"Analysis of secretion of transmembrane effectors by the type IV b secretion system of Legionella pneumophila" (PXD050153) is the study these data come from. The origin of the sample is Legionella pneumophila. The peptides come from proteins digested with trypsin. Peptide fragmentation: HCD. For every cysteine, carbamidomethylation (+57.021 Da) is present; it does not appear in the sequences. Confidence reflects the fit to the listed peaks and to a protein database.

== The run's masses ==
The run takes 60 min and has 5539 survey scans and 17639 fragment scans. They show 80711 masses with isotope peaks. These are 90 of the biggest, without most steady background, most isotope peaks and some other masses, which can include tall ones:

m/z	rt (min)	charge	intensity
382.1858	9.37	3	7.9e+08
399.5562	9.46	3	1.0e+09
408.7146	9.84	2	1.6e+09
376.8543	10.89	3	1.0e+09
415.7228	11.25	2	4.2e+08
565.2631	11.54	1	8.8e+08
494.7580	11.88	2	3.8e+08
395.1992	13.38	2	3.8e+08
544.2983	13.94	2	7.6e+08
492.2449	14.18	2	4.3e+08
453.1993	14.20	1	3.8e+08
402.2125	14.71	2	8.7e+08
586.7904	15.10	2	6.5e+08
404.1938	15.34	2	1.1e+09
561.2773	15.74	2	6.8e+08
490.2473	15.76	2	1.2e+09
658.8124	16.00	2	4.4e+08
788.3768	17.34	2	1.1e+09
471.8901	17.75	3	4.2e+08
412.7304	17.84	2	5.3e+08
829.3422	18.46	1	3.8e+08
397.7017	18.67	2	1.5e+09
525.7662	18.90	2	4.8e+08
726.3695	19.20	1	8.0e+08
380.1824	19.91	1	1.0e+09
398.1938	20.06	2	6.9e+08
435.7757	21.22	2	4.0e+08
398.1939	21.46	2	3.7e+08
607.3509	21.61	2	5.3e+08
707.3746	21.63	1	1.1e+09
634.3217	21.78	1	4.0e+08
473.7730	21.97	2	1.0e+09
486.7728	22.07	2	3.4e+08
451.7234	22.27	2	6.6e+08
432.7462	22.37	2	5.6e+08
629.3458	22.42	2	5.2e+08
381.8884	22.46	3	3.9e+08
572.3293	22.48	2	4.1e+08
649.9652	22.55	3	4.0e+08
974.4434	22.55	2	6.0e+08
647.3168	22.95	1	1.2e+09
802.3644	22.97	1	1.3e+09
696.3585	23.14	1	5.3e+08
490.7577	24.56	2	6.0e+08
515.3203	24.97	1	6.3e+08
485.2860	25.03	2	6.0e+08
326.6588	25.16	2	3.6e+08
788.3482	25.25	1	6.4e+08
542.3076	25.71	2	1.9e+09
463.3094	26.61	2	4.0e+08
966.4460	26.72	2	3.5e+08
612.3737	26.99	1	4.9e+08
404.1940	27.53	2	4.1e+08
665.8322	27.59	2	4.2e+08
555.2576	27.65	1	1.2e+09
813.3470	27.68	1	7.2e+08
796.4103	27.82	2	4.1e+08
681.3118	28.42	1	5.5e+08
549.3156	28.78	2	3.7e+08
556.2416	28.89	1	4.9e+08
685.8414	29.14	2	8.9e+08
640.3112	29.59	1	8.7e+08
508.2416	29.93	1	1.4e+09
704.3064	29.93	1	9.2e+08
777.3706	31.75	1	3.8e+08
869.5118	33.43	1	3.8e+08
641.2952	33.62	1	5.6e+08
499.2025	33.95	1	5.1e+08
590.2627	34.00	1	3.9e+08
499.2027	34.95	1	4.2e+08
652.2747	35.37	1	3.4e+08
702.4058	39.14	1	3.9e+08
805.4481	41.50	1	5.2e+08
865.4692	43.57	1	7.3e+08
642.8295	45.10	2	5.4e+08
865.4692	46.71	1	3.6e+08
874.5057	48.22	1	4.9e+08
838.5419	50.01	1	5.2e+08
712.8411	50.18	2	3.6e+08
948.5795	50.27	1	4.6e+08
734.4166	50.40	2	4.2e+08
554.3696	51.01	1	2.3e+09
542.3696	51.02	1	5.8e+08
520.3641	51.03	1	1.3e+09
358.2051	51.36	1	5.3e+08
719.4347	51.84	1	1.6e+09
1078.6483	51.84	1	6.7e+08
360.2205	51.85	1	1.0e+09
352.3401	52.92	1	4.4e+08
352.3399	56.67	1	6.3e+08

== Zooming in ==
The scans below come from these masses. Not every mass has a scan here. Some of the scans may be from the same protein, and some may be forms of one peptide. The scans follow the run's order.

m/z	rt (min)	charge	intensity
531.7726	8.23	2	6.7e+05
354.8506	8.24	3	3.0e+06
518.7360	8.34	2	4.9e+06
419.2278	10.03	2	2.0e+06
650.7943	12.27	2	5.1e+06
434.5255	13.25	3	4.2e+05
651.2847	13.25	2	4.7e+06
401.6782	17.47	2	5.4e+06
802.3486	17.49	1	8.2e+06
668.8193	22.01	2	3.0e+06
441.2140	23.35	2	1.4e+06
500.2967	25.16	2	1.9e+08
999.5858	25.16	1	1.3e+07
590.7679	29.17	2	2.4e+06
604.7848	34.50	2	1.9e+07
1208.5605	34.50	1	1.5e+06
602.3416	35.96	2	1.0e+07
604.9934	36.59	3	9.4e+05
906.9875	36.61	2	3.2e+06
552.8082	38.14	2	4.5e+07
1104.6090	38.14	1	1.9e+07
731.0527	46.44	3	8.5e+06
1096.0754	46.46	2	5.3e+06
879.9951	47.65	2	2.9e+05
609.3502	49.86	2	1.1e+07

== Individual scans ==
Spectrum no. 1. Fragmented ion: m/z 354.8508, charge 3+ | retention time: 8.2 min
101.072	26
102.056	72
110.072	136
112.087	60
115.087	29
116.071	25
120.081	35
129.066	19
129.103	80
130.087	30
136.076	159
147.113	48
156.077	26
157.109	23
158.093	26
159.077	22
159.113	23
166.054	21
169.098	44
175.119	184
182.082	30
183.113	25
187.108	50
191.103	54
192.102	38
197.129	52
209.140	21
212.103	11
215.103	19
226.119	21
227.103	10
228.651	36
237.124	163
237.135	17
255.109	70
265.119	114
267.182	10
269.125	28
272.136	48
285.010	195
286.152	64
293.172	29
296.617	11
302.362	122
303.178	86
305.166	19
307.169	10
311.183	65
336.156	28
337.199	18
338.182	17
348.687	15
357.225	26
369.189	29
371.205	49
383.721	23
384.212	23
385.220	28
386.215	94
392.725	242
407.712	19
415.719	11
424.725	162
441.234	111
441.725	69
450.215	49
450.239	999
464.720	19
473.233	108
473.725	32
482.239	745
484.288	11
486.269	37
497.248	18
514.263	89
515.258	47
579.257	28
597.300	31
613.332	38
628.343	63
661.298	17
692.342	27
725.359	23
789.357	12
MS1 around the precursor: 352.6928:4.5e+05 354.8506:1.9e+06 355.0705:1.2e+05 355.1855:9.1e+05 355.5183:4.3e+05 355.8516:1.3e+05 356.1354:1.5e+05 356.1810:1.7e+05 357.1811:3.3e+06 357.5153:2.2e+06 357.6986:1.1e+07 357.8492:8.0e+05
First choice: VDRLEM(+15.99)QR (firm, 99%)
Identified fragments:
imm. Q 101.072
imm. E 102.056
imm. R-NH3 112.087
y1-H2O 157.109
y1-NH3 158.093
y1 175.119
a2 187.108
b2 215.103
y2-NH3 286.152
y2 303.178
b5++ 307.169
b3 371.205
internal DRL 385.220
y3-CH4SO 386.215
y6-CH4SO++ 392.725
y6-H2O++ 415.719
y6++ 424.725
y3 450.215
y7-CH4SO++ 450.239
y7-H2O++ 473.233
y7-NH3++ 473.725
y7++ 482.239
b4 484.288
internal DRLE 514.263
y4-CH4SO 515.258
y4 579.257
b5 613.332
y5-CH4SO 628.343
y5 692.342

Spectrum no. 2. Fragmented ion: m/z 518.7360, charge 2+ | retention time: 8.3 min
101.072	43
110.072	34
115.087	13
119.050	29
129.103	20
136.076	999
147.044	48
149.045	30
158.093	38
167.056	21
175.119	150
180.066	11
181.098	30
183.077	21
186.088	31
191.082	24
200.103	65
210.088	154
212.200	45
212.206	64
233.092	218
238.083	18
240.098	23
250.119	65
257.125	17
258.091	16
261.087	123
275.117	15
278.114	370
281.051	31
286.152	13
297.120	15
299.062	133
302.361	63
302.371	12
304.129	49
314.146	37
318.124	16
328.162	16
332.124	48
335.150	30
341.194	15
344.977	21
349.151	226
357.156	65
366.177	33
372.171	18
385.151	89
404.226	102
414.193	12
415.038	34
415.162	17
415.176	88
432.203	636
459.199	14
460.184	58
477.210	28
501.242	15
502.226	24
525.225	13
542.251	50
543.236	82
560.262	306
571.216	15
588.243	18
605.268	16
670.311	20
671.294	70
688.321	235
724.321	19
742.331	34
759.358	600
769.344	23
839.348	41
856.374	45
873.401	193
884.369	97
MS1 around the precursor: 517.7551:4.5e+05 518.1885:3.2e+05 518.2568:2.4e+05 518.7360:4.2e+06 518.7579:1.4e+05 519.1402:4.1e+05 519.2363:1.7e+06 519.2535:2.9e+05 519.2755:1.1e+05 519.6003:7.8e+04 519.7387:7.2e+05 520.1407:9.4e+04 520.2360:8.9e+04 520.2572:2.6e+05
First choice: YNAQQPCR (firm, 99%)
Identified fragments:
imm. Q 101.072
imm. Y 136.076
y1-NH3 158.093
y1 175.119
internal NA 186.088
internal AQ 200.103
a2 250.119
internal QQ 257.125
internal PC 258.091
b2-NH3 261.087
b2 278.114
internal NAQ 314.146
y2-NH3 318.124
internal AQQ 328.162
b3-NH3 332.124
y2 335.150
b3 349.151
y3-H2O 414.193
y3-NH3 415.176
y3 432.203
b4-H2O 459.199
b4-NH3 460.184
b4 477.210
y4-H2O 542.251
y4-NH3 543.236
y4 560.262
b5-NH3 588.243
b5 605.268
y5-NH3 671.294
y5 688.321
y6-NH3 742.331
y6 759.358
y7-NH3 856.374
y7 873.401

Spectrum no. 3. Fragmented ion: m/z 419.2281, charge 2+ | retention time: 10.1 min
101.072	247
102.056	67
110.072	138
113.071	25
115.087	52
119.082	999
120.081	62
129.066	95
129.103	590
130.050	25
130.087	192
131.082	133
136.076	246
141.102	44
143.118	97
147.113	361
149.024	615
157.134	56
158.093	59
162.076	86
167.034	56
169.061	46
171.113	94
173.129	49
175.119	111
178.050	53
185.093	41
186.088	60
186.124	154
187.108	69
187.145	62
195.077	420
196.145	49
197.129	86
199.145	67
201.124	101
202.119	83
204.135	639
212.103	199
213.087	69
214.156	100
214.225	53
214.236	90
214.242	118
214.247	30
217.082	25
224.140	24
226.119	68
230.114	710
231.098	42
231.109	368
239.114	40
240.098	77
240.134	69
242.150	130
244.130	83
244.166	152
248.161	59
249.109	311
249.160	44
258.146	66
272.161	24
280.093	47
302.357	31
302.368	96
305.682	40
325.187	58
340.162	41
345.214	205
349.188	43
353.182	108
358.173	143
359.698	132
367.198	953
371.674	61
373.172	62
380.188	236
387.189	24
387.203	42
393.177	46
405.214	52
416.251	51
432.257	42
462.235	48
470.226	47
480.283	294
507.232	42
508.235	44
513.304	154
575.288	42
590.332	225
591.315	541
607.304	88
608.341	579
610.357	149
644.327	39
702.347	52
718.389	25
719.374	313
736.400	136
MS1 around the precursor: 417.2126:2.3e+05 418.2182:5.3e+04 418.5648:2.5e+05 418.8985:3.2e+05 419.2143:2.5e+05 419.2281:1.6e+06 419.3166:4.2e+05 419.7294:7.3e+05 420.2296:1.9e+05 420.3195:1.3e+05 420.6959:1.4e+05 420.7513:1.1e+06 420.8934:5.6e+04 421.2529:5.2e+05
First choice: TQQIYGK (firm, 99%)
Identified fragments:
imm. Q 101.072
y1-H2O 129.103
y1-NH3 130.087
imm. Y 136.076
y1 147.113
y2-H2O 186.124
y2-NH3 187.108
a2 202.119
y2 204.135
b2-H2O 212.103
b2-NH3 213.087
b2 230.114
b3-H2O 340.162
y3-H2O 349.188
b3 358.173
y3 367.198
internal QIY 405.214
internal QIYG 462.235
y4 480.283
y5-NH3 591.315
y5 608.341
y6-NH3 719.374
y6 736.400

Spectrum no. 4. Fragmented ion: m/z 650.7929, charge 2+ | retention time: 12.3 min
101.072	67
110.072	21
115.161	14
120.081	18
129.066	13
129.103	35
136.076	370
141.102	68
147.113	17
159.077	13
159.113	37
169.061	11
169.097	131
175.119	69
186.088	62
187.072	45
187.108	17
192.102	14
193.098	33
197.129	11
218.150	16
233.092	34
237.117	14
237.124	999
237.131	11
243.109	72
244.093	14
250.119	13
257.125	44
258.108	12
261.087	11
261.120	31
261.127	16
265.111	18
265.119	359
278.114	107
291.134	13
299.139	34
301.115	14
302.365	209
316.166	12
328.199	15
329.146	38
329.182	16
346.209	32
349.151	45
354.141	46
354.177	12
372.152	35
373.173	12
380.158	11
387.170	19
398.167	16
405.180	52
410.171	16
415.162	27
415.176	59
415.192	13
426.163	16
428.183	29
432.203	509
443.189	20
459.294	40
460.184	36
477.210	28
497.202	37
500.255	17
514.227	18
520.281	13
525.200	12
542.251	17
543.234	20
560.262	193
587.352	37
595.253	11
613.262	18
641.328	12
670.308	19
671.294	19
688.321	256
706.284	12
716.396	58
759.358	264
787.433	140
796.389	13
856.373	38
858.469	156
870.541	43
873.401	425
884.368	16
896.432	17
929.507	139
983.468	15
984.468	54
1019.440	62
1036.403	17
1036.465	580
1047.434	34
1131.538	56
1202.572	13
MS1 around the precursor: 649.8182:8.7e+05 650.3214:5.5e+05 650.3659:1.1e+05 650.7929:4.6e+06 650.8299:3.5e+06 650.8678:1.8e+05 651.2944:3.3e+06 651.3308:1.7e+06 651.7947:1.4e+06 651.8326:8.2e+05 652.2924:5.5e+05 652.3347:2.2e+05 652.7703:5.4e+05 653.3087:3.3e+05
Against scan 2, this peptide measures about 264.11 Da heavier. Shared peaks include scan 2's y1, y3, y4, y5, y6 and y7. Moved by the same mass: scan 2's b3 to 613.262 (b5 here).
First choice: TYYNAQQPCR (firm, 99%)
Identified fragments:
imm. Q 101.072
imm. Y 136.076
y1 175.119
internal NA 186.088
a2 237.124
internal YN-CO 250.119
internal QQ 257.125
b2 265.119
internal YN 278.114
internal YNA 349.151
internal QQP 354.177
b3-H2O 410.171
y3-NH3 415.176
b3 428.183
y3 432.203
internal YNAQ 477.210
b4-NH3 525.200
y4-H2O 542.251
y4-NH3 543.234
y4 560.262
b5-H2O 595.253
b5 613.262
y5-NH3 671.294
y5 688.321
y6 759.358
y7-NH3 856.373
y7 873.401
y8-NH3 1019.440
y8 1036.465
Probable co-eluting peptide: ADGQAAAEQIQAK, 2+, precursor 650.83. Ions: y1 147.113, b2 187.072, y2 218.150, b3 244.093, y3 346.209, b4 372.152, b5 443.189, y4 459.294, b6 514.227, y5 587.352, y6 716.396, y7 787.433, y8 858.469, y9 929.507

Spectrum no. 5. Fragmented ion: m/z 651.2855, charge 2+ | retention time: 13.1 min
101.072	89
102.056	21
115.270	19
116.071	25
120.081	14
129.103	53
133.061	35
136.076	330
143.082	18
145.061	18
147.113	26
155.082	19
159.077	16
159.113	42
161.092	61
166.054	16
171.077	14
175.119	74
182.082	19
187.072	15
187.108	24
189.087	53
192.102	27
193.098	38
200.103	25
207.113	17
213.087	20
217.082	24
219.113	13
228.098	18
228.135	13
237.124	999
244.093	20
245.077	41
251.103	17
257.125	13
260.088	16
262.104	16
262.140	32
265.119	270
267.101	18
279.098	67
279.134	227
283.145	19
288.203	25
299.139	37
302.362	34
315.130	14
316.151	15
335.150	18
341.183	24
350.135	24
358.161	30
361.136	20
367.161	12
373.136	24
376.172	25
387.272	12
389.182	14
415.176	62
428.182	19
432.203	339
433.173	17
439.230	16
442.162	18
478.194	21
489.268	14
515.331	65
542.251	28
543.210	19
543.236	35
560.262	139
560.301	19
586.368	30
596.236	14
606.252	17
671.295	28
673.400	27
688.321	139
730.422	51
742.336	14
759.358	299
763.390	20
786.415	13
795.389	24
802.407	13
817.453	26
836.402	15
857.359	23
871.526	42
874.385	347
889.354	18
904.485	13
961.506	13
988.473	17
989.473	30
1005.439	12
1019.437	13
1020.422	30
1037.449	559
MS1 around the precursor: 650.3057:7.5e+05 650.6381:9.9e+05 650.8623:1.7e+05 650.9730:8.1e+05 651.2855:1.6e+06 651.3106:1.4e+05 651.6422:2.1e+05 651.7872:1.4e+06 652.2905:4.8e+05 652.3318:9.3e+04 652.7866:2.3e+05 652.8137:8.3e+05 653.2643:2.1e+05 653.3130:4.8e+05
Relative to scan 4, this peptide measures about 0.99 Da heavier. Shared peaks include that scan's b2, b3, y1, y3, y4, y5 and y6. Shifted by that mass: scan 4's y7 to 874.385, y8 to 1037.449.
First choice: TYYN(+0.98)AQQPCR (firm, 99%)
Identified fragments:
imm. Q 101.072
imm. Y 136.076
internal N(+0.98)A-CO 159.077
y1 175.119
internal N(+0.98)A 187.072
internal AQ 200.103
a2 237.124
internal YN(+0.98)-CO 251.103
internal QQ 257.125
b2 265.119
internal YN(+0.98) 279.098
internal N(+0.98)AQ 315.130
y2 335.150
internal YN(+0.98)A 350.135
y3-NH3 415.176
b3 428.182
y3 432.203
internal YYN(+0.98) 442.162
internal YN(+0.98)AQ 478.194
y4-H2O 542.251
b4 543.210
y4-NH3 543.236
y4 560.262
b5-H2O 596.236
y5-NH3 671.295
y5 688.321
y6-NH3 742.336
y6 759.358
y7-NH3 857.359
y7 874.385
y8-NH3 1020.422
y8 1037.449

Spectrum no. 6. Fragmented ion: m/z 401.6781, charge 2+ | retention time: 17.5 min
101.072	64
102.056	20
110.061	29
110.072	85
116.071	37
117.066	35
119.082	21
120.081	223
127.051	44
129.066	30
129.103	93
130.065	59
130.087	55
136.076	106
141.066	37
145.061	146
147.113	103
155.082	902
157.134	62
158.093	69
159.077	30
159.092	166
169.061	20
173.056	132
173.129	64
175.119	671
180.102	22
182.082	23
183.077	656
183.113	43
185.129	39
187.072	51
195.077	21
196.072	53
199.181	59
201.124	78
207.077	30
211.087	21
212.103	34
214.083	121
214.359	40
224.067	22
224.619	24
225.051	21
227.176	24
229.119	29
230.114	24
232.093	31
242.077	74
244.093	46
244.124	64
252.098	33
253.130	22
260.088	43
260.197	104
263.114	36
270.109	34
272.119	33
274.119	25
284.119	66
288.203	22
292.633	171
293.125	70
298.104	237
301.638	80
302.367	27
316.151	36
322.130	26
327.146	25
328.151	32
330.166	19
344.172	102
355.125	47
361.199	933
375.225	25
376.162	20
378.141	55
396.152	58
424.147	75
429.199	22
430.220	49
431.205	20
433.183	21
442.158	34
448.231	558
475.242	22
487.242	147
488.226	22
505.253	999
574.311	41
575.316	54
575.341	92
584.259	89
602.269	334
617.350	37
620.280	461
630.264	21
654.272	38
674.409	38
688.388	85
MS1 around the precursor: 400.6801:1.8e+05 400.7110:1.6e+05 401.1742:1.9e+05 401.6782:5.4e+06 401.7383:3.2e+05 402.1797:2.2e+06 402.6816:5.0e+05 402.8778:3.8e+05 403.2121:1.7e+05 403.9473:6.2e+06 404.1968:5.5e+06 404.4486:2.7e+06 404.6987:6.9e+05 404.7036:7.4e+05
First choice: (-17.03)-QADGSWR (firm, 98%)
Identified fragments:
imm. Q 101.072
internal GS-CO 117.066
internal GS-H2O 127.051
internal GS 145.061
a2 155.082
y1-NH3 158.093
internal AD-CO 159.077
imm. W 159.092
internal DG 173.056
y1 175.119
b2 183.077
internal AD 187.072
internal DGS-H2O 242.077
internal ADG 244.093
y4-H2O++ 244.124
y4++ 253.130
internal DGS 260.088
a3 270.109
internal SW 274.119
b3 298.104
y5-H2O++ 301.638
y2-NH3 344.172
b4 355.125
y2 361.199
b5-H2O 424.147
y3-H2O 430.220
y3-NH3 431.205
b5 442.158
y3 448.231
y4-H2O 487.242
y4-NH3 488.226
y4 505.253
y5-H2O 602.269
y5 620.280

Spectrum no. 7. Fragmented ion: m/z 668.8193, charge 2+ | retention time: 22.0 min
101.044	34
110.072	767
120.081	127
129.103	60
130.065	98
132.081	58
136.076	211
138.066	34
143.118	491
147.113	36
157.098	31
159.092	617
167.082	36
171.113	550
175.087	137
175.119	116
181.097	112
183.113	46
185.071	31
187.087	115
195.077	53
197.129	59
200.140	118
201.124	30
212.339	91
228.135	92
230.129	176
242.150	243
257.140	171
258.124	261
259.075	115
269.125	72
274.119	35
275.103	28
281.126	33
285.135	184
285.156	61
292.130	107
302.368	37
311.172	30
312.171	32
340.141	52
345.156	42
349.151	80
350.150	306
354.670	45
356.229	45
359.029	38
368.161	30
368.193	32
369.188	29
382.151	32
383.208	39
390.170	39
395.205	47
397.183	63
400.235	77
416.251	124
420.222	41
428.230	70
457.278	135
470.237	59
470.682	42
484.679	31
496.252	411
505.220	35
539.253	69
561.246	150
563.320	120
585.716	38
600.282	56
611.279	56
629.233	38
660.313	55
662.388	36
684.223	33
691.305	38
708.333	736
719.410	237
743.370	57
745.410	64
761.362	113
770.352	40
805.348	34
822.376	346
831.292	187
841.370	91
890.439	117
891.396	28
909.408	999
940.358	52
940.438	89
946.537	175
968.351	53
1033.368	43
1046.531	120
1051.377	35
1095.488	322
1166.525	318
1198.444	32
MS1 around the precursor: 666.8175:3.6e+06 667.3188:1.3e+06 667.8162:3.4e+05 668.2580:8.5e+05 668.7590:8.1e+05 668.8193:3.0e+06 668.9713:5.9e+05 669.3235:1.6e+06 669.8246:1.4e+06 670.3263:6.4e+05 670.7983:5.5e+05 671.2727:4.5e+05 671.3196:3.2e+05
First choice: AVAWSNPDTGYR (firm, 99%)
Identified fragments:
imm. Y 136.076
a2 143.118
imm. W 159.092
b2 171.113
y1 175.119
internal AW-CO 230.129
b3 242.150
internal AW 258.124
internal WS 274.119
internal AWS 345.156
y6++ 354.670
y3 395.205
a4 400.235
b4 428.230
y4 496.252
y5 611.279
y6-NH3 691.305
y6 708.333
y7-NH3 805.348
y7 822.376
y8-H2O 891.396
y8 909.408
y9 1095.488
y10 1166.525

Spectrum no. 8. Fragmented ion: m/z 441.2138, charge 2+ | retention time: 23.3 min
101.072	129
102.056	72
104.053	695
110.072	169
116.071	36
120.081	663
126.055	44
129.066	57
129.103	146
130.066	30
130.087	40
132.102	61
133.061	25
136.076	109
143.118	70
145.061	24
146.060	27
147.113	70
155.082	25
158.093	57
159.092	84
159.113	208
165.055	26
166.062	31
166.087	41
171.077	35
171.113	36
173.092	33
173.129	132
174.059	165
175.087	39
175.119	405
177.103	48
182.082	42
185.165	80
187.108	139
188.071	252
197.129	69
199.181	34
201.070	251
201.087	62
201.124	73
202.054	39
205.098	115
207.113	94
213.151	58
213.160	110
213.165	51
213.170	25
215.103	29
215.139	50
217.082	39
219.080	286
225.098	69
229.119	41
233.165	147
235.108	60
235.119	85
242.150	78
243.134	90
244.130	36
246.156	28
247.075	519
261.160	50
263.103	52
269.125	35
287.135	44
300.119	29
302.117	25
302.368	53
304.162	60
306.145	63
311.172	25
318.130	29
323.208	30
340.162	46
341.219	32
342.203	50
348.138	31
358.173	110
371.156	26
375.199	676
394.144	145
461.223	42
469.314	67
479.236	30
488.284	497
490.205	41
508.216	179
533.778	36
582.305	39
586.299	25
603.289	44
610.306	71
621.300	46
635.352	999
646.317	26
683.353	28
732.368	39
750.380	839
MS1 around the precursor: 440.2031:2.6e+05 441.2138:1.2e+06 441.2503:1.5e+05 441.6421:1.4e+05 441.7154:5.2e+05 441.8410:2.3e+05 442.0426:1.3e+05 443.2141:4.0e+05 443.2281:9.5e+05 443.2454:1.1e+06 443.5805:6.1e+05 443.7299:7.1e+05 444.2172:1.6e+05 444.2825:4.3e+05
First choice: MDFIAER (firm, 99%)
Identified fragments:
imm. E 102.056
imm. M 104.053
imm. F 120.081
y1-NH3 158.093
internal AE-CO 173.092
y1 175.119
internal AE 201.087
a2 219.080
internal FI-CO 233.165
internal DF-CO 235.108
b2 247.075
internal FI 261.160
internal DF 263.103
y2-NH3 287.135
y2 304.162
y3-NH3 358.173
y3 375.199
b3 394.144
y4 488.284
y5 635.352
y6-H2O 732.368
y6 750.380

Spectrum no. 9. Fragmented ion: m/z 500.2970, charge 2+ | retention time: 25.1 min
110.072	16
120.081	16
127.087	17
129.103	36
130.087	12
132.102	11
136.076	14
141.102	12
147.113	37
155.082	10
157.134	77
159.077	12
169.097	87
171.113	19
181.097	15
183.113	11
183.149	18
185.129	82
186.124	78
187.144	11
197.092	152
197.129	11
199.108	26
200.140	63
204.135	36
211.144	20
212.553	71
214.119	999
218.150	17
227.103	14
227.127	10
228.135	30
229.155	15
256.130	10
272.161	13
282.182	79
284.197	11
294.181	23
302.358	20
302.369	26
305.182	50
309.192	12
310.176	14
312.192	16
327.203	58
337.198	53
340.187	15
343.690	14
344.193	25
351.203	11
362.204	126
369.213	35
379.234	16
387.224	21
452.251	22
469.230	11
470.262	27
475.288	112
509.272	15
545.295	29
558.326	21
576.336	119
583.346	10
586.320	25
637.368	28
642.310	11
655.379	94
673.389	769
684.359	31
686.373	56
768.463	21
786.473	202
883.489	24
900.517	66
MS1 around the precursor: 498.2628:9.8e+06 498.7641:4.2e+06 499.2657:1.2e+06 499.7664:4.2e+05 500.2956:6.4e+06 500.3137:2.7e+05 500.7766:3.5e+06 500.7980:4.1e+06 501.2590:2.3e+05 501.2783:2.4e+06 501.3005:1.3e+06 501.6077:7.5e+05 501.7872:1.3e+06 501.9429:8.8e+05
First choice: VNLPTLGTGK (firm, 99%)
Identified fragments:
y1-H2O 129.103
y1-NH3 130.087
y1 147.113
internal GT 159.077
internal LG 171.113
internal PT-H2O 181.097
internal LP-CO 183.149
a2 186.124
b2-NH3 197.092
internal PT 199.108
internal NL-CO 200.140
y2 204.135
internal LP 211.144
b2 214.119
internal NL 228.135
internal TLG 272.161
internal LPT-H2O 294.181
y3 305.182
b3-H2O 309.192
b3-NH3 310.176
internal LPT 312.192
b3 327.203
y7++ 337.198
y4-H2O 344.193
y4 362.204
internal PTLG 369.213
internal PTLGT 470.262
y5 475.288
y6-H2O 558.326
y6 576.336
y7-H2O 655.379
y7 673.389
y8-H2O 768.463
y8 786.473
y9-NH3 883.489
y9 900.517

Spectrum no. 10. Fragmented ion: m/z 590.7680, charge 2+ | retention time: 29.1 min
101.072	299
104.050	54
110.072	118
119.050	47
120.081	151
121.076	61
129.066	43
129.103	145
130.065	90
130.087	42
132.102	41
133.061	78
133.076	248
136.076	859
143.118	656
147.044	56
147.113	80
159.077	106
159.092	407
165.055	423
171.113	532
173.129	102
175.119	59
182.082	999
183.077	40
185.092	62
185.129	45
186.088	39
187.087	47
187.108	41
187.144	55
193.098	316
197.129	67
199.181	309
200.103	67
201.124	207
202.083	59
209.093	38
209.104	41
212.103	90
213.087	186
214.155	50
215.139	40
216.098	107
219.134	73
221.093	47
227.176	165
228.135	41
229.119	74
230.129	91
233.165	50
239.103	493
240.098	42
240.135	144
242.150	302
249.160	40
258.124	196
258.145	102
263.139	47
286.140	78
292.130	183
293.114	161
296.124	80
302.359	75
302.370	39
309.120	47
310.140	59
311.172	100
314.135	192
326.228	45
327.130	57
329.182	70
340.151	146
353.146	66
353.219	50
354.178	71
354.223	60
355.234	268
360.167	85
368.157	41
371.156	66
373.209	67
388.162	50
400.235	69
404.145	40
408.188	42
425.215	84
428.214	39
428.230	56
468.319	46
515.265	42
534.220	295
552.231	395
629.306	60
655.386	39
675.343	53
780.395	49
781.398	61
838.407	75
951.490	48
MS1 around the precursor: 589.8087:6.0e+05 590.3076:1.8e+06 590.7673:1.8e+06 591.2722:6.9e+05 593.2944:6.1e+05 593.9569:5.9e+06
Relative to scan 7, this peptide measures about 156.10 Da lighter. The peaks in common include that scan's b2, b3 and b4. Shifted by that mass: scan 7's y3 to 239.103 (y2 here), y4 to 340.151 (y3 here), y6 to 552.231 (y5 here).
First choice: AVAWSNPDTGY (firm, 99%)
Identified fragments:
imm. Y 136.076
a2 143.118
internal TG 159.077
imm. W 159.092
b2 171.113
y1 182.082
internal PD-CO 185.092
internal SN 202.083
internal NP 212.103
internal PD 213.087
a3 214.155
y2-H2O 221.093
internal AW-CO 230.129
y2 239.103
b3 242.150
internal AW 258.124
internal PDT-H2O 296.124
internal PDT 314.135
internal NPD 327.130
y3 340.151
internal PDTG 371.156
internal WSN 388.162
a4 400.235
b4 428.230
b5 515.265
y5-H2O 534.220
y5 552.231
b6 629.306

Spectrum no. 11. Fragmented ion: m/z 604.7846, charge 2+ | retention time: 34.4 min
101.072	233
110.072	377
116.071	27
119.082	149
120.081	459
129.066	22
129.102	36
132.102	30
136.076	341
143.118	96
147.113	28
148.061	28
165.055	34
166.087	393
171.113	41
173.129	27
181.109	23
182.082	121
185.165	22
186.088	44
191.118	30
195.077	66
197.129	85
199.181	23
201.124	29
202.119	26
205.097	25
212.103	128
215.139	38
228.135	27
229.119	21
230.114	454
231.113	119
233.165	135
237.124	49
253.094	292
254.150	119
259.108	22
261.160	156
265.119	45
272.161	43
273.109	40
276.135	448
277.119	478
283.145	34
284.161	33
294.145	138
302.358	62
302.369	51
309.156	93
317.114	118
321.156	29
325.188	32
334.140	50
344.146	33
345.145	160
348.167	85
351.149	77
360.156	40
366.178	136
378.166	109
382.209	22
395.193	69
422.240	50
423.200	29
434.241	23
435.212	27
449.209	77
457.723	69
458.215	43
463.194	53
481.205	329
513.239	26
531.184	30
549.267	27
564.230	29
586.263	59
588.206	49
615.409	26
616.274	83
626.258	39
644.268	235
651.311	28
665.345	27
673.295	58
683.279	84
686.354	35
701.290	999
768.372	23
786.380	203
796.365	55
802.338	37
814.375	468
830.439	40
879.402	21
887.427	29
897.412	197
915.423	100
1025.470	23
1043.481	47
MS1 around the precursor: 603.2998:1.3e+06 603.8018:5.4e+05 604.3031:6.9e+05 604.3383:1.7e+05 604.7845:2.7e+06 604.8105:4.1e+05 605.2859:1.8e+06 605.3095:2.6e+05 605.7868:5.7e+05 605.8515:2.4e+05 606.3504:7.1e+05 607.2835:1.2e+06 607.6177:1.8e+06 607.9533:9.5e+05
First choice: HDIDYGLTQF (firm, 99%)
Identified fragments:
imm. Q 101.072
imm. H 110.072
imm. F 120.081
imm. Y 136.076
internal GL-CO 143.118
y1 166.087
internal GL 171.113
internal LT-H2O 197.129
internal DI-CO 201.124
internal TQ-CO 202.119
internal TQ-H2O 212.103
internal LT 215.139
internal DI 229.119
internal TQ 230.114
b2 253.094
internal GLT-H2O 254.150
internal GLT 272.161
y2-H2O 276.135
y2-NH3 277.119
y2 294.145
internal DID 344.146
b3-H2O 348.167
b6++ 351.149
b3 366.178
y3-NH3 378.166
y3 395.193
b8-H2O++ 449.209
b8++ 458.215
b4-H2O 463.194
b4 481.205
b9-H2O++ 513.239
a5 616.274
b5-H2O 626.258
b5 644.268
a6 673.295
b6-H2O 683.279
b6 701.290
a7 786.380
b7-H2O 796.365
b7 814.375
a8 887.427
b8-H2O 897.412
b8 915.423
b9-H2O 1025.470
b9 1043.481

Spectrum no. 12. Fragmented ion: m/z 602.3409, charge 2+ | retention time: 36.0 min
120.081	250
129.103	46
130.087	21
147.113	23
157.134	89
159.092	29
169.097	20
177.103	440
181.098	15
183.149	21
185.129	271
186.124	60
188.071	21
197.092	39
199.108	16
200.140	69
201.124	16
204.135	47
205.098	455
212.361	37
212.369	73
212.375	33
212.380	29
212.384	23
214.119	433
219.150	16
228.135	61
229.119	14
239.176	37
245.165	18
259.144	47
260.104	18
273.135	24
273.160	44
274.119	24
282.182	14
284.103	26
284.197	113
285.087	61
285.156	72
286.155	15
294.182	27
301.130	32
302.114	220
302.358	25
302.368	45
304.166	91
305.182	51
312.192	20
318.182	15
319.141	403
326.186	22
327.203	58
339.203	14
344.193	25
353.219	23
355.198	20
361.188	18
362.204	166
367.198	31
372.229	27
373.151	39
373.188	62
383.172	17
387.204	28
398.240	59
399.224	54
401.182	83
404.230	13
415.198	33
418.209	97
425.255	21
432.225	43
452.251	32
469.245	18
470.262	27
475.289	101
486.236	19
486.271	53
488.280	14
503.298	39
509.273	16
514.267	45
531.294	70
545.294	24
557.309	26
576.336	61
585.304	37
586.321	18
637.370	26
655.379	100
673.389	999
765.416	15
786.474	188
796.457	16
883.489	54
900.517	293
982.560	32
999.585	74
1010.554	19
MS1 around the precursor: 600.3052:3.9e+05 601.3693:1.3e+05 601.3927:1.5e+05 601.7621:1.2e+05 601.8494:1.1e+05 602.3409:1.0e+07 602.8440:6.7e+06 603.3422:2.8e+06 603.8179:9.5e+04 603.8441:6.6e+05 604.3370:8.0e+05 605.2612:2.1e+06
Against scan 9, the neutral mass is about 204.09 Da heavier. Recurring here: that scan's y2, y3, y4, y5, y6, y7, y8 and y9. Shifted by that mass: that scan's b2 to 418.209 (b4 here), b3 to 531.294 (b5 here).
First choice: GFVNLPTLGTGK (firm, 99%)
Identified fragments:
imm. F 120.081
y1-H2O 129.103
y1-NH3 130.087
y1 147.113
a2 177.103
internal PT-H2O 181.098
y2-H2O 186.124
internal PT 199.108
internal NL-CO 200.140
y2 204.135
b2 205.098
internal VN 214.119
internal NL 228.135
b3-H2O 286.155
internal LPT-H2O 294.182
b3 304.166
y3 305.182
internal LPT 312.192
internal VNL 327.203
y4-H2O 344.193
internal FVN 361.188
y4 362.204
b4-NH3 401.182
b4 418.209
internal PTLGT 470.262
y5 475.289
a5 503.298
b5-NH3 514.267
b5 531.294
y6 576.336
y7-H2O 655.379
y7 673.389
y8 786.474
y9-NH3 883.489
y9 900.517
y10-NH3 982.560
y10 999.585

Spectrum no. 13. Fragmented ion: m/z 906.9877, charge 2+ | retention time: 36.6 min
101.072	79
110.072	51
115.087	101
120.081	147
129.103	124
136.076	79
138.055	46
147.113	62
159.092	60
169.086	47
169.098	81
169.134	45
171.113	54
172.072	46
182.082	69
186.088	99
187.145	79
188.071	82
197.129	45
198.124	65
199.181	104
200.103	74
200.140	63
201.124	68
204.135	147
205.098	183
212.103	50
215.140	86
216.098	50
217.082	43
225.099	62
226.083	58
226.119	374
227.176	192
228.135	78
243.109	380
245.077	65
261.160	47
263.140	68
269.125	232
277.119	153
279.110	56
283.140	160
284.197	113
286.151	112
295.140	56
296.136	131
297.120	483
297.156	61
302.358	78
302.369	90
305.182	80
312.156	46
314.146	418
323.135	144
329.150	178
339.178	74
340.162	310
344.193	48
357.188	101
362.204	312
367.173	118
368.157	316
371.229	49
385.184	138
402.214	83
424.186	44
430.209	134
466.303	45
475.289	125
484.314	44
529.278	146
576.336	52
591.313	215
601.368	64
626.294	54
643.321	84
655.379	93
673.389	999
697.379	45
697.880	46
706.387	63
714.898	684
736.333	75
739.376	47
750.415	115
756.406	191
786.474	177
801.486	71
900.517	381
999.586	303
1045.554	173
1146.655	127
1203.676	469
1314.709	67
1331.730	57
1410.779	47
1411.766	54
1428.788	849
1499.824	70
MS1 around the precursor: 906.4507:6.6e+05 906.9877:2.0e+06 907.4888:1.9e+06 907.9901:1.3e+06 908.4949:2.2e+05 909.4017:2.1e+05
Compared with scan 12, this peptide measures about 609.29 Da heavier. Shared peaks include scan 12's y3, y4, y5, y6, y7, y8, y9 and y10.
First choice: ANGAAPQGFVNLPTLGTGK (firm, 98%)
Identified fragments:
imm. Q 101.072
imm. F 120.081
y1-H2O 129.103
y1 147.113
internal AP 169.098
internal LG 171.113
internal NG 172.072
b2 186.088
internal TL-CO 187.145
internal TL-H2O 197.129
internal PQ-CO 198.124
internal GAA 200.103
internal NL-CO 200.140
y2 204.135
internal GF 205.098
internal TL 215.140
internal GTG 216.098
b3-H2O 225.099
b3-NH3 226.083
internal PQ 226.119
internal NL 228.135
b3 243.109
internal PQG 283.140
a4 286.151
b4-H2O 296.136
b4-NH3 297.120
internal APQ 297.156
y3 305.182
b4 314.146
y4-H2O 344.193
a5 357.188
y4 362.204
b5-H2O 367.173
b5-NH3 368.157
b5 385.184
internal PQGF 430.209
y5 475.289
internal PQGFV 529.278
y6 576.336
internal PQGFVN 643.321
y7-H2O 655.379
y7 673.389
y14-NH3++ 706.387
y14++ 714.898
y15++ 750.415
y8 786.474
y9 900.517
y10 999.586
y11 1146.655
y12 1203.676
y13-NH3 1314.709
y13 1331.730
y14-H2O 1410.779
y14-NH3 1411.766
y14 1428.788
y15 1499.824

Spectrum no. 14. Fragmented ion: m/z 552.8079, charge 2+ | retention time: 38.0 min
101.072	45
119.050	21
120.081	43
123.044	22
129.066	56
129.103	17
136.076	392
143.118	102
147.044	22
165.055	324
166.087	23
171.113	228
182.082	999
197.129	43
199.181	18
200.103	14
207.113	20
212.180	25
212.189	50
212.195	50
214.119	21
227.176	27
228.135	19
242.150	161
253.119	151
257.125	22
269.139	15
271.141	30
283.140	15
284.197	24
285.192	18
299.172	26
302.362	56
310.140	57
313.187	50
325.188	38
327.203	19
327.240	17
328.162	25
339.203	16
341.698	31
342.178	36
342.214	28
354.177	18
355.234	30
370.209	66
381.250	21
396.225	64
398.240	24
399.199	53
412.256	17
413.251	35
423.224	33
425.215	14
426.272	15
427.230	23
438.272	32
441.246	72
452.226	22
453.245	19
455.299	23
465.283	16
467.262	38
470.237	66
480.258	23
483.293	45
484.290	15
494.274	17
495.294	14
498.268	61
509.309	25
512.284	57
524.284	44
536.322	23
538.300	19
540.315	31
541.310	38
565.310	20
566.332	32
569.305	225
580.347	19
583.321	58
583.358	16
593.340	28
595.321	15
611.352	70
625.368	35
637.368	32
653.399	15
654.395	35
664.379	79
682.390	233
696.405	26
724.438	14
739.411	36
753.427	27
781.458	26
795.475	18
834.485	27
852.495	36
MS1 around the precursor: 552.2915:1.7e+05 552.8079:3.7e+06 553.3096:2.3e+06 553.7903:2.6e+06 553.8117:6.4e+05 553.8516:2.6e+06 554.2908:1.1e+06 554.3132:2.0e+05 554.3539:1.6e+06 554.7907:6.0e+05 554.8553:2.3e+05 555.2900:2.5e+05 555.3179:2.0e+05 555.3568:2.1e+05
First choice: VAAAGAGALLGAY (firm, 99%)
Identified fragments:
internal AG-CO 101.072
internal AG 129.066
imm. Y 136.076
a2 143.118
b2 171.113
y1 182.082
internal LL-CO 199.181
internal AAG 200.103
internal AAA 214.119
internal LL 227.176
b3 242.150
y2 253.119
internal AGAG 257.125
internal AAAG 271.141
internal LLG 284.197
a4 285.192
y3 310.140
b4 313.187
a5 342.214
internal GALL 355.234
b5 370.209
a6 413.251
y4 423.224
b6 441.246
b7-H2O 480.258
b7 498.268
a8 541.310
b8 569.305
a9 654.395
b9 682.390
b10 795.475
b11-H2O 834.485
b11 852.495

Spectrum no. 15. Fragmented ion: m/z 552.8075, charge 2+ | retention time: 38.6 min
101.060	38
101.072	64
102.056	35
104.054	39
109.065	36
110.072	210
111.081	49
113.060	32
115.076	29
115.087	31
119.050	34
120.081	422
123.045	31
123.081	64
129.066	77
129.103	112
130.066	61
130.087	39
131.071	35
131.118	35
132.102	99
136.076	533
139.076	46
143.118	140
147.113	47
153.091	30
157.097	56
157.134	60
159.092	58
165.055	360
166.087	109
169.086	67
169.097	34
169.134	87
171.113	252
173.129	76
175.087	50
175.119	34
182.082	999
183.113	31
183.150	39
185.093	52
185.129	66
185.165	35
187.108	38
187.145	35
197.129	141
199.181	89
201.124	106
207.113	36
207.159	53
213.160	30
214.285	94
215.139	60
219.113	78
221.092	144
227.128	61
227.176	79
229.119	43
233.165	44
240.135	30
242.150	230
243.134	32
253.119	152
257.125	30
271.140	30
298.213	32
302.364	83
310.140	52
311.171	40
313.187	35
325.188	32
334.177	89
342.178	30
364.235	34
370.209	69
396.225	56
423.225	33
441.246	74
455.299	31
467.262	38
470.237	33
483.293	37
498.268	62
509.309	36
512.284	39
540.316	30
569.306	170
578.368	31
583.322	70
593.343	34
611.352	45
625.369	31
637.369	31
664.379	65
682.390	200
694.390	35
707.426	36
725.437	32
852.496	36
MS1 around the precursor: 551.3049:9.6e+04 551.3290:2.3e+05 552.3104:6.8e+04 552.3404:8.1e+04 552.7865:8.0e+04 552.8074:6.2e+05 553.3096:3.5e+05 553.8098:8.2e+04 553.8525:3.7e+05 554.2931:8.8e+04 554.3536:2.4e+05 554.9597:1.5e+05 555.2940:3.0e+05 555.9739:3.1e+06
The same precursor as scan 14. Shared peaks include scan 14's b7, b8, b9, b11, y1, y2, y3 and y4.
First choice: VAAAGAGALLGAY (firm, 99%)
Identified fragments:
imm. Y 136.076
a2 143.118
b2 171.113
y1 182.082
b3 242.150
y2 253.119
internal AGAG 257.125
internal AAAG 271.140
internal ALL 298.213
y3 310.140
b4 313.187
b5 370.209
y4 423.225
b6 441.246
b7 498.268
b8 569.306
b9 682.390
b11 852.496

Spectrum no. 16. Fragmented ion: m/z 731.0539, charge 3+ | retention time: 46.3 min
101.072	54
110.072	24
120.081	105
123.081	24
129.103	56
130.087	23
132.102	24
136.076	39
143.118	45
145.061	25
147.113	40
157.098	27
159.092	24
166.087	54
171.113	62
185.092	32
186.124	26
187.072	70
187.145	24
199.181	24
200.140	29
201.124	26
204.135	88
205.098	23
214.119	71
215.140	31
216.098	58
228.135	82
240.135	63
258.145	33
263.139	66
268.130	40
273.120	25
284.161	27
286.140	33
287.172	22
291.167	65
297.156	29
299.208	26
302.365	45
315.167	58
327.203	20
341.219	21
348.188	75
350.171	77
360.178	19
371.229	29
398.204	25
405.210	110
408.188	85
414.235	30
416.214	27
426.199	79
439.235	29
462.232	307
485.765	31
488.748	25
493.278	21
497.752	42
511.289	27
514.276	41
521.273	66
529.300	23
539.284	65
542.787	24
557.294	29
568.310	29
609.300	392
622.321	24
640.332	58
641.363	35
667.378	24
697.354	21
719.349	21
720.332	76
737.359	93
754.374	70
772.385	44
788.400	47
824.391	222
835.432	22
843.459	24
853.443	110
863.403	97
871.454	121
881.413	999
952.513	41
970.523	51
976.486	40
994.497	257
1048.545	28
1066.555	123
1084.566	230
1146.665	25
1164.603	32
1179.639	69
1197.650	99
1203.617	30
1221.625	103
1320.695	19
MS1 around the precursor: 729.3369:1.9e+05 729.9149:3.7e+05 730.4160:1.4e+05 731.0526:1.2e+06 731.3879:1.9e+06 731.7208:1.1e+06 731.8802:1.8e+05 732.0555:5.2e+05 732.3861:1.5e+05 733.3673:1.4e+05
First choice: EGVGTITGGVVGGLLGSQFGGGSGK (firm, 99%)
Identified fragments:
imm. Q 101.072
imm. F 120.081
y1-H2O 129.103
y1-NH3 130.087
internal GL-CO 143.118
internal GS 145.061
y1 147.113
internal GV 157.098
y4-NH3++ 166.087
internal GL 171.113
y2-H2O 186.124
b2 187.072
internal TI-CO 187.145
y2 204.135
internal FG 205.098
internal GVG 214.119
internal TI 215.140
internal SQ 216.098
internal GGL 228.135
a3 258.145
b3-H2O 268.130
internal GSQ 273.120
b3 286.140
y3 291.167
internal GVGT 315.167
internal VGGL 327.203
internal GGLL 341.219
y4 348.188
y8-H2O++ 360.178
internal VGTI 371.229
y5 405.210
b5-H2O 426.199
y6 462.232
y11-H2O++ 488.748
y11++ 497.752
a6 529.300
b6-H2O 539.284
b6 557.294
y7 609.300
b7-H2O 640.332
b8-H2O 697.354
y8-H2O 719.349
y8-NH3 720.332
y8 737.359
b9-H2O 754.374
b9 772.385
y9 824.391
a10 843.459
b10-H2O 853.443
y10-H2O 863.403
b10 871.454
y10 881.413
b11-H2O 952.513
b11 970.523
y11-H2O 976.486
y11 994.497
b13-H2O 1066.555
b13 1084.566
y13 1164.603
b14-H2O 1179.639
b14 1197.650
y14-H2O 1203.617
y14 1221.625
y15 1320.695

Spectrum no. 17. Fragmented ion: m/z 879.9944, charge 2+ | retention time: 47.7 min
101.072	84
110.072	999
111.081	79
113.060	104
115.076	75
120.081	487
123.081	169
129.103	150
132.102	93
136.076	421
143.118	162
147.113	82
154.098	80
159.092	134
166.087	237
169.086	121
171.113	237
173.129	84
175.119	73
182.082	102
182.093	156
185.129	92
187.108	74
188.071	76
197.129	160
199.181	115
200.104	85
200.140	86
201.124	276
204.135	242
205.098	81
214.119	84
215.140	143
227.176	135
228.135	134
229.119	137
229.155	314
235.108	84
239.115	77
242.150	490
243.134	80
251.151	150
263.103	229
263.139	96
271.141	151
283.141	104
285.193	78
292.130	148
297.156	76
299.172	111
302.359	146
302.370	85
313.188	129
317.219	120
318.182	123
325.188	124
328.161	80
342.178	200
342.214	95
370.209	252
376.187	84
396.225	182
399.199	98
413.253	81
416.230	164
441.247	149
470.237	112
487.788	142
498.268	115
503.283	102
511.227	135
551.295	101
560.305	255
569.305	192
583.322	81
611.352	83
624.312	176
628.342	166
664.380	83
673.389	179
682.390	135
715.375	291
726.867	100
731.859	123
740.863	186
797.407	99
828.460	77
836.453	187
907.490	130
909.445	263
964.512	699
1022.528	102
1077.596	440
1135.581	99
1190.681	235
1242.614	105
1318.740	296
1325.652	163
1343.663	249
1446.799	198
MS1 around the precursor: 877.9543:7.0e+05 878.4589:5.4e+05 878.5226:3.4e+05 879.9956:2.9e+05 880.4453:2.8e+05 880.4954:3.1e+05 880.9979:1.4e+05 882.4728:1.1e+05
Against scan 14, this peptide measures about 654.37 Da heavier. Recurring here: that scan's b2, b3, b4, b5, b6, b7, b8 and b9. Shifted by that mass: that scan's y1 to 836.453 (y8 here), y2 to 907.490 (y9 here), y3 to 964.512 (y10 here), y4 to 1077.596 (y11 here).
First choice: VAAAGAGALLGAYLGGQ(+0.98)IGK (good, 95%)
Identified fragments:
y1-H2O 129.103
imm. Y 136.076
a2 143.118
y1 147.113
b2 171.113
y2-NH3 187.108
internal AAG 200.104
y2 204.135
internal AAA 214.119
internal LGG 228.135
b3 242.150
internal AAAG 271.141
a4 285.193
internal GAY 292.130
b4 313.188
y3 317.219
a5 342.214
b5 370.209
a6 413.253
b6 441.247
b7 498.268
y5 503.283
b8-H2O 551.295
y6 560.305
b8 569.305
b9-H2O 664.380
y7 673.389
b9 682.390
y8 836.453
y9 907.490
y10 964.512
y11 1077.596
y12 1190.681
y14 1318.740
y16 1446.799

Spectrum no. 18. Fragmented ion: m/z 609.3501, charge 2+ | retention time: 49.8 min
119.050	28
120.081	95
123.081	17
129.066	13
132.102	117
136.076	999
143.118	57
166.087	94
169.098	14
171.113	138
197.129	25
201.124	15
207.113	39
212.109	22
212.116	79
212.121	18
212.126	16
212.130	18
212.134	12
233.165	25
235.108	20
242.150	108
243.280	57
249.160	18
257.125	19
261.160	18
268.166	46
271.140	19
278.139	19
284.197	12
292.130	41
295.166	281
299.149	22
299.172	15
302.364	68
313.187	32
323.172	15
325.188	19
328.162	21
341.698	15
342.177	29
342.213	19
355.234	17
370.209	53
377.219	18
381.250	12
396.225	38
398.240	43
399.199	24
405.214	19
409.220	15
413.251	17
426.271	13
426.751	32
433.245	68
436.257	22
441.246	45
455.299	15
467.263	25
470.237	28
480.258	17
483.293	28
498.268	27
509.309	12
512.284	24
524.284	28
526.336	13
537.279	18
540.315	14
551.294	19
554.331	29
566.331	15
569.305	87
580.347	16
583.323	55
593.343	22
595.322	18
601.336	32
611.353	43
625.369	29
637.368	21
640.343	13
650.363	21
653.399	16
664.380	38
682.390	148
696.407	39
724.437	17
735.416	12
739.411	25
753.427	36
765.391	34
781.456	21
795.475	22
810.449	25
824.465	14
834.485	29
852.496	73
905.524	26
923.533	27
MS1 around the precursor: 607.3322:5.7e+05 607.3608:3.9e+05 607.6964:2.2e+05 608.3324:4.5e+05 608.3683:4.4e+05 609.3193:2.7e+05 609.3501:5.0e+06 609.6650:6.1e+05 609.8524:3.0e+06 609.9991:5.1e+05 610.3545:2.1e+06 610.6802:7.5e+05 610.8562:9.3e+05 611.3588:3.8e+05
Compared with scan 14, the neutral mass is about 113.08 Da heavier. Shared peaks include that scan's b4, b5, b6, b7, b8, b9, b10 and b11. Shifted by that mass: that scan's y1 to 295.166 (y2 here).
First choice: VAAAGAGALLGAYL (firm, 99%)
Identified fragments:
internal AG 129.066
y1 132.102
imm. Y 136.076
a2 143.118
b2 171.113
internal AY-CO 207.113
internal AY 235.108
b3 242.150
internal AGAG 257.125
internal AAAG 271.140
internal LLG 284.197
internal GAY 292.130
y2 295.166
b4 313.187
a5 342.213
internal GALL 355.234
b5 370.209
y4-H2O 405.214
a6 413.251
b6 441.246
b7-H2O 480.258
b7 498.268
b8-H2O 551.294
b8 569.305
b9-H2O 664.380
b9 682.390
b10 795.475
b11-H2O 834.485
b11 852.496
b12 923.533

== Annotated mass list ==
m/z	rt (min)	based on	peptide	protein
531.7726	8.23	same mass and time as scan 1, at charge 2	VDRLEM(+15.99)QR	Glycine zipper 2TM domain-containing protein (A0A2S6F1K9)
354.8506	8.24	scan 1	VDRLEM(+15.99)QR	Glycine zipper 2TM domain-containing protein (A0A2S6F1K9)
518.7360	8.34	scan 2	YNAQQPCR	Glycine zipper 2TM domain-containing protein (A0A2S6F1K9)
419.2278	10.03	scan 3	TQQIYGK	Glycine zipper 2TM domain-containing protein (A0A2S6F1K9)
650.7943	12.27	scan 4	TYYNAQQPCR	Glycine zipper 2TM domain-containing protein (A0A2S6F1K9)
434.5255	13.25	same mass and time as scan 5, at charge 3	TYYN(+0.98)AQQPCR	Glycine zipper 2TM domain-containing protein (A0A2S6F1K9)
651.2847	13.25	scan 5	TYYN(+0.98)AQQPCR	Glycine zipper 2TM domain-containing protein (A0A2S6F1K9)
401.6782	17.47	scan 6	(-17.03)-QADGSWR	Glycine zipper 2TM domain-containing protein (A0A2S6F1K9)
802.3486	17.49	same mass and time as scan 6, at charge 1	(-17.03)-QADGSWR	Glycine zipper 2TM domain-containing protein (A0A2S6F1K9)
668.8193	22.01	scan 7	AVAWSNPDTGYR	Glycine zipper 2TM domain-containing protein (A0A2S6F1K9)
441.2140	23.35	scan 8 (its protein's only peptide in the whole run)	MDFIAER	cecC (rests on one peptide)
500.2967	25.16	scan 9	VNLPTLGTGK	lpg2959 (or a close relative)
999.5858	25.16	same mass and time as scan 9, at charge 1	VNLPTLGTGK	lpg2959 (or a close relative)
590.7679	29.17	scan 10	AVAWSNPDTGY	Glycine zipper 2TM domain-containing protein (A0A2S6F1K9)
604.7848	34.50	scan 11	HDIDYGLTQF	lpg2959 (or a close relative)
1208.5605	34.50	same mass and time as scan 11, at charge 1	HDIDYGLTQF	lpg2959 (or a close relative)
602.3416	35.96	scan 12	GFVNLPTLGTGK	lpg2959
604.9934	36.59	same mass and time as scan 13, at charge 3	ANGAAPQGFVNLPTLGTGK	lpg2959
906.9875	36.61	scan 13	ANGAAPQGFVNLPTLGTGK	lpg2959
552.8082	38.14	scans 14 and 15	VAAAGAGALLGAY	Glycine zipper 2TM domain-containing protein (A0A2S6F1K9)
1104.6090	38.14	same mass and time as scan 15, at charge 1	VAAAGAGALLGAY	Glycine zipper 2TM domain-containing protein (A0A2S6F1K9)
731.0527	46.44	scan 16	EGVGTITGGVVGGLLGSQFGGGSGK	Glycine zipper 2TM domain-containing protein (A0A2S6F1K9)
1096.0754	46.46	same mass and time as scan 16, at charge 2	EGVGTITGGVVGGLLGSQFGGGSGK	Glycine zipper 2TM domain-containing protein (A0A2S6F1K9)
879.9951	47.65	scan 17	VAAAGAGALLGAYLGGQ(+0.98)IGK	Glycine zipper 2TM domain-containing protein (A0A2S6F1K9)
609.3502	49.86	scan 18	VAAAGAGALLGAYL	Glycine zipper 2TM domain-containing protein (A0A2S6F1K9)

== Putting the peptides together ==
- Scans 1, 2, 3, 4, 5, 6, 7, 10, 14, 15, 16, 17 and 18: 11 peptides of Glycine zipper 2TM domain-containing protein (C3928_04420, A0A2S6F1K9). These scans cover residues 24-68, 73-80, 90-101, 109-118, 130-136 and 140-146 of its 149 residues.
- Scans 9, 11, 12 and 13: 4 peptides of UPF0422 protein lpg2959 (lpg2959, Q5ZRC3). These scans cover residues 489-517 of its 530 residues. 2 of the peptides could also come from a close relative.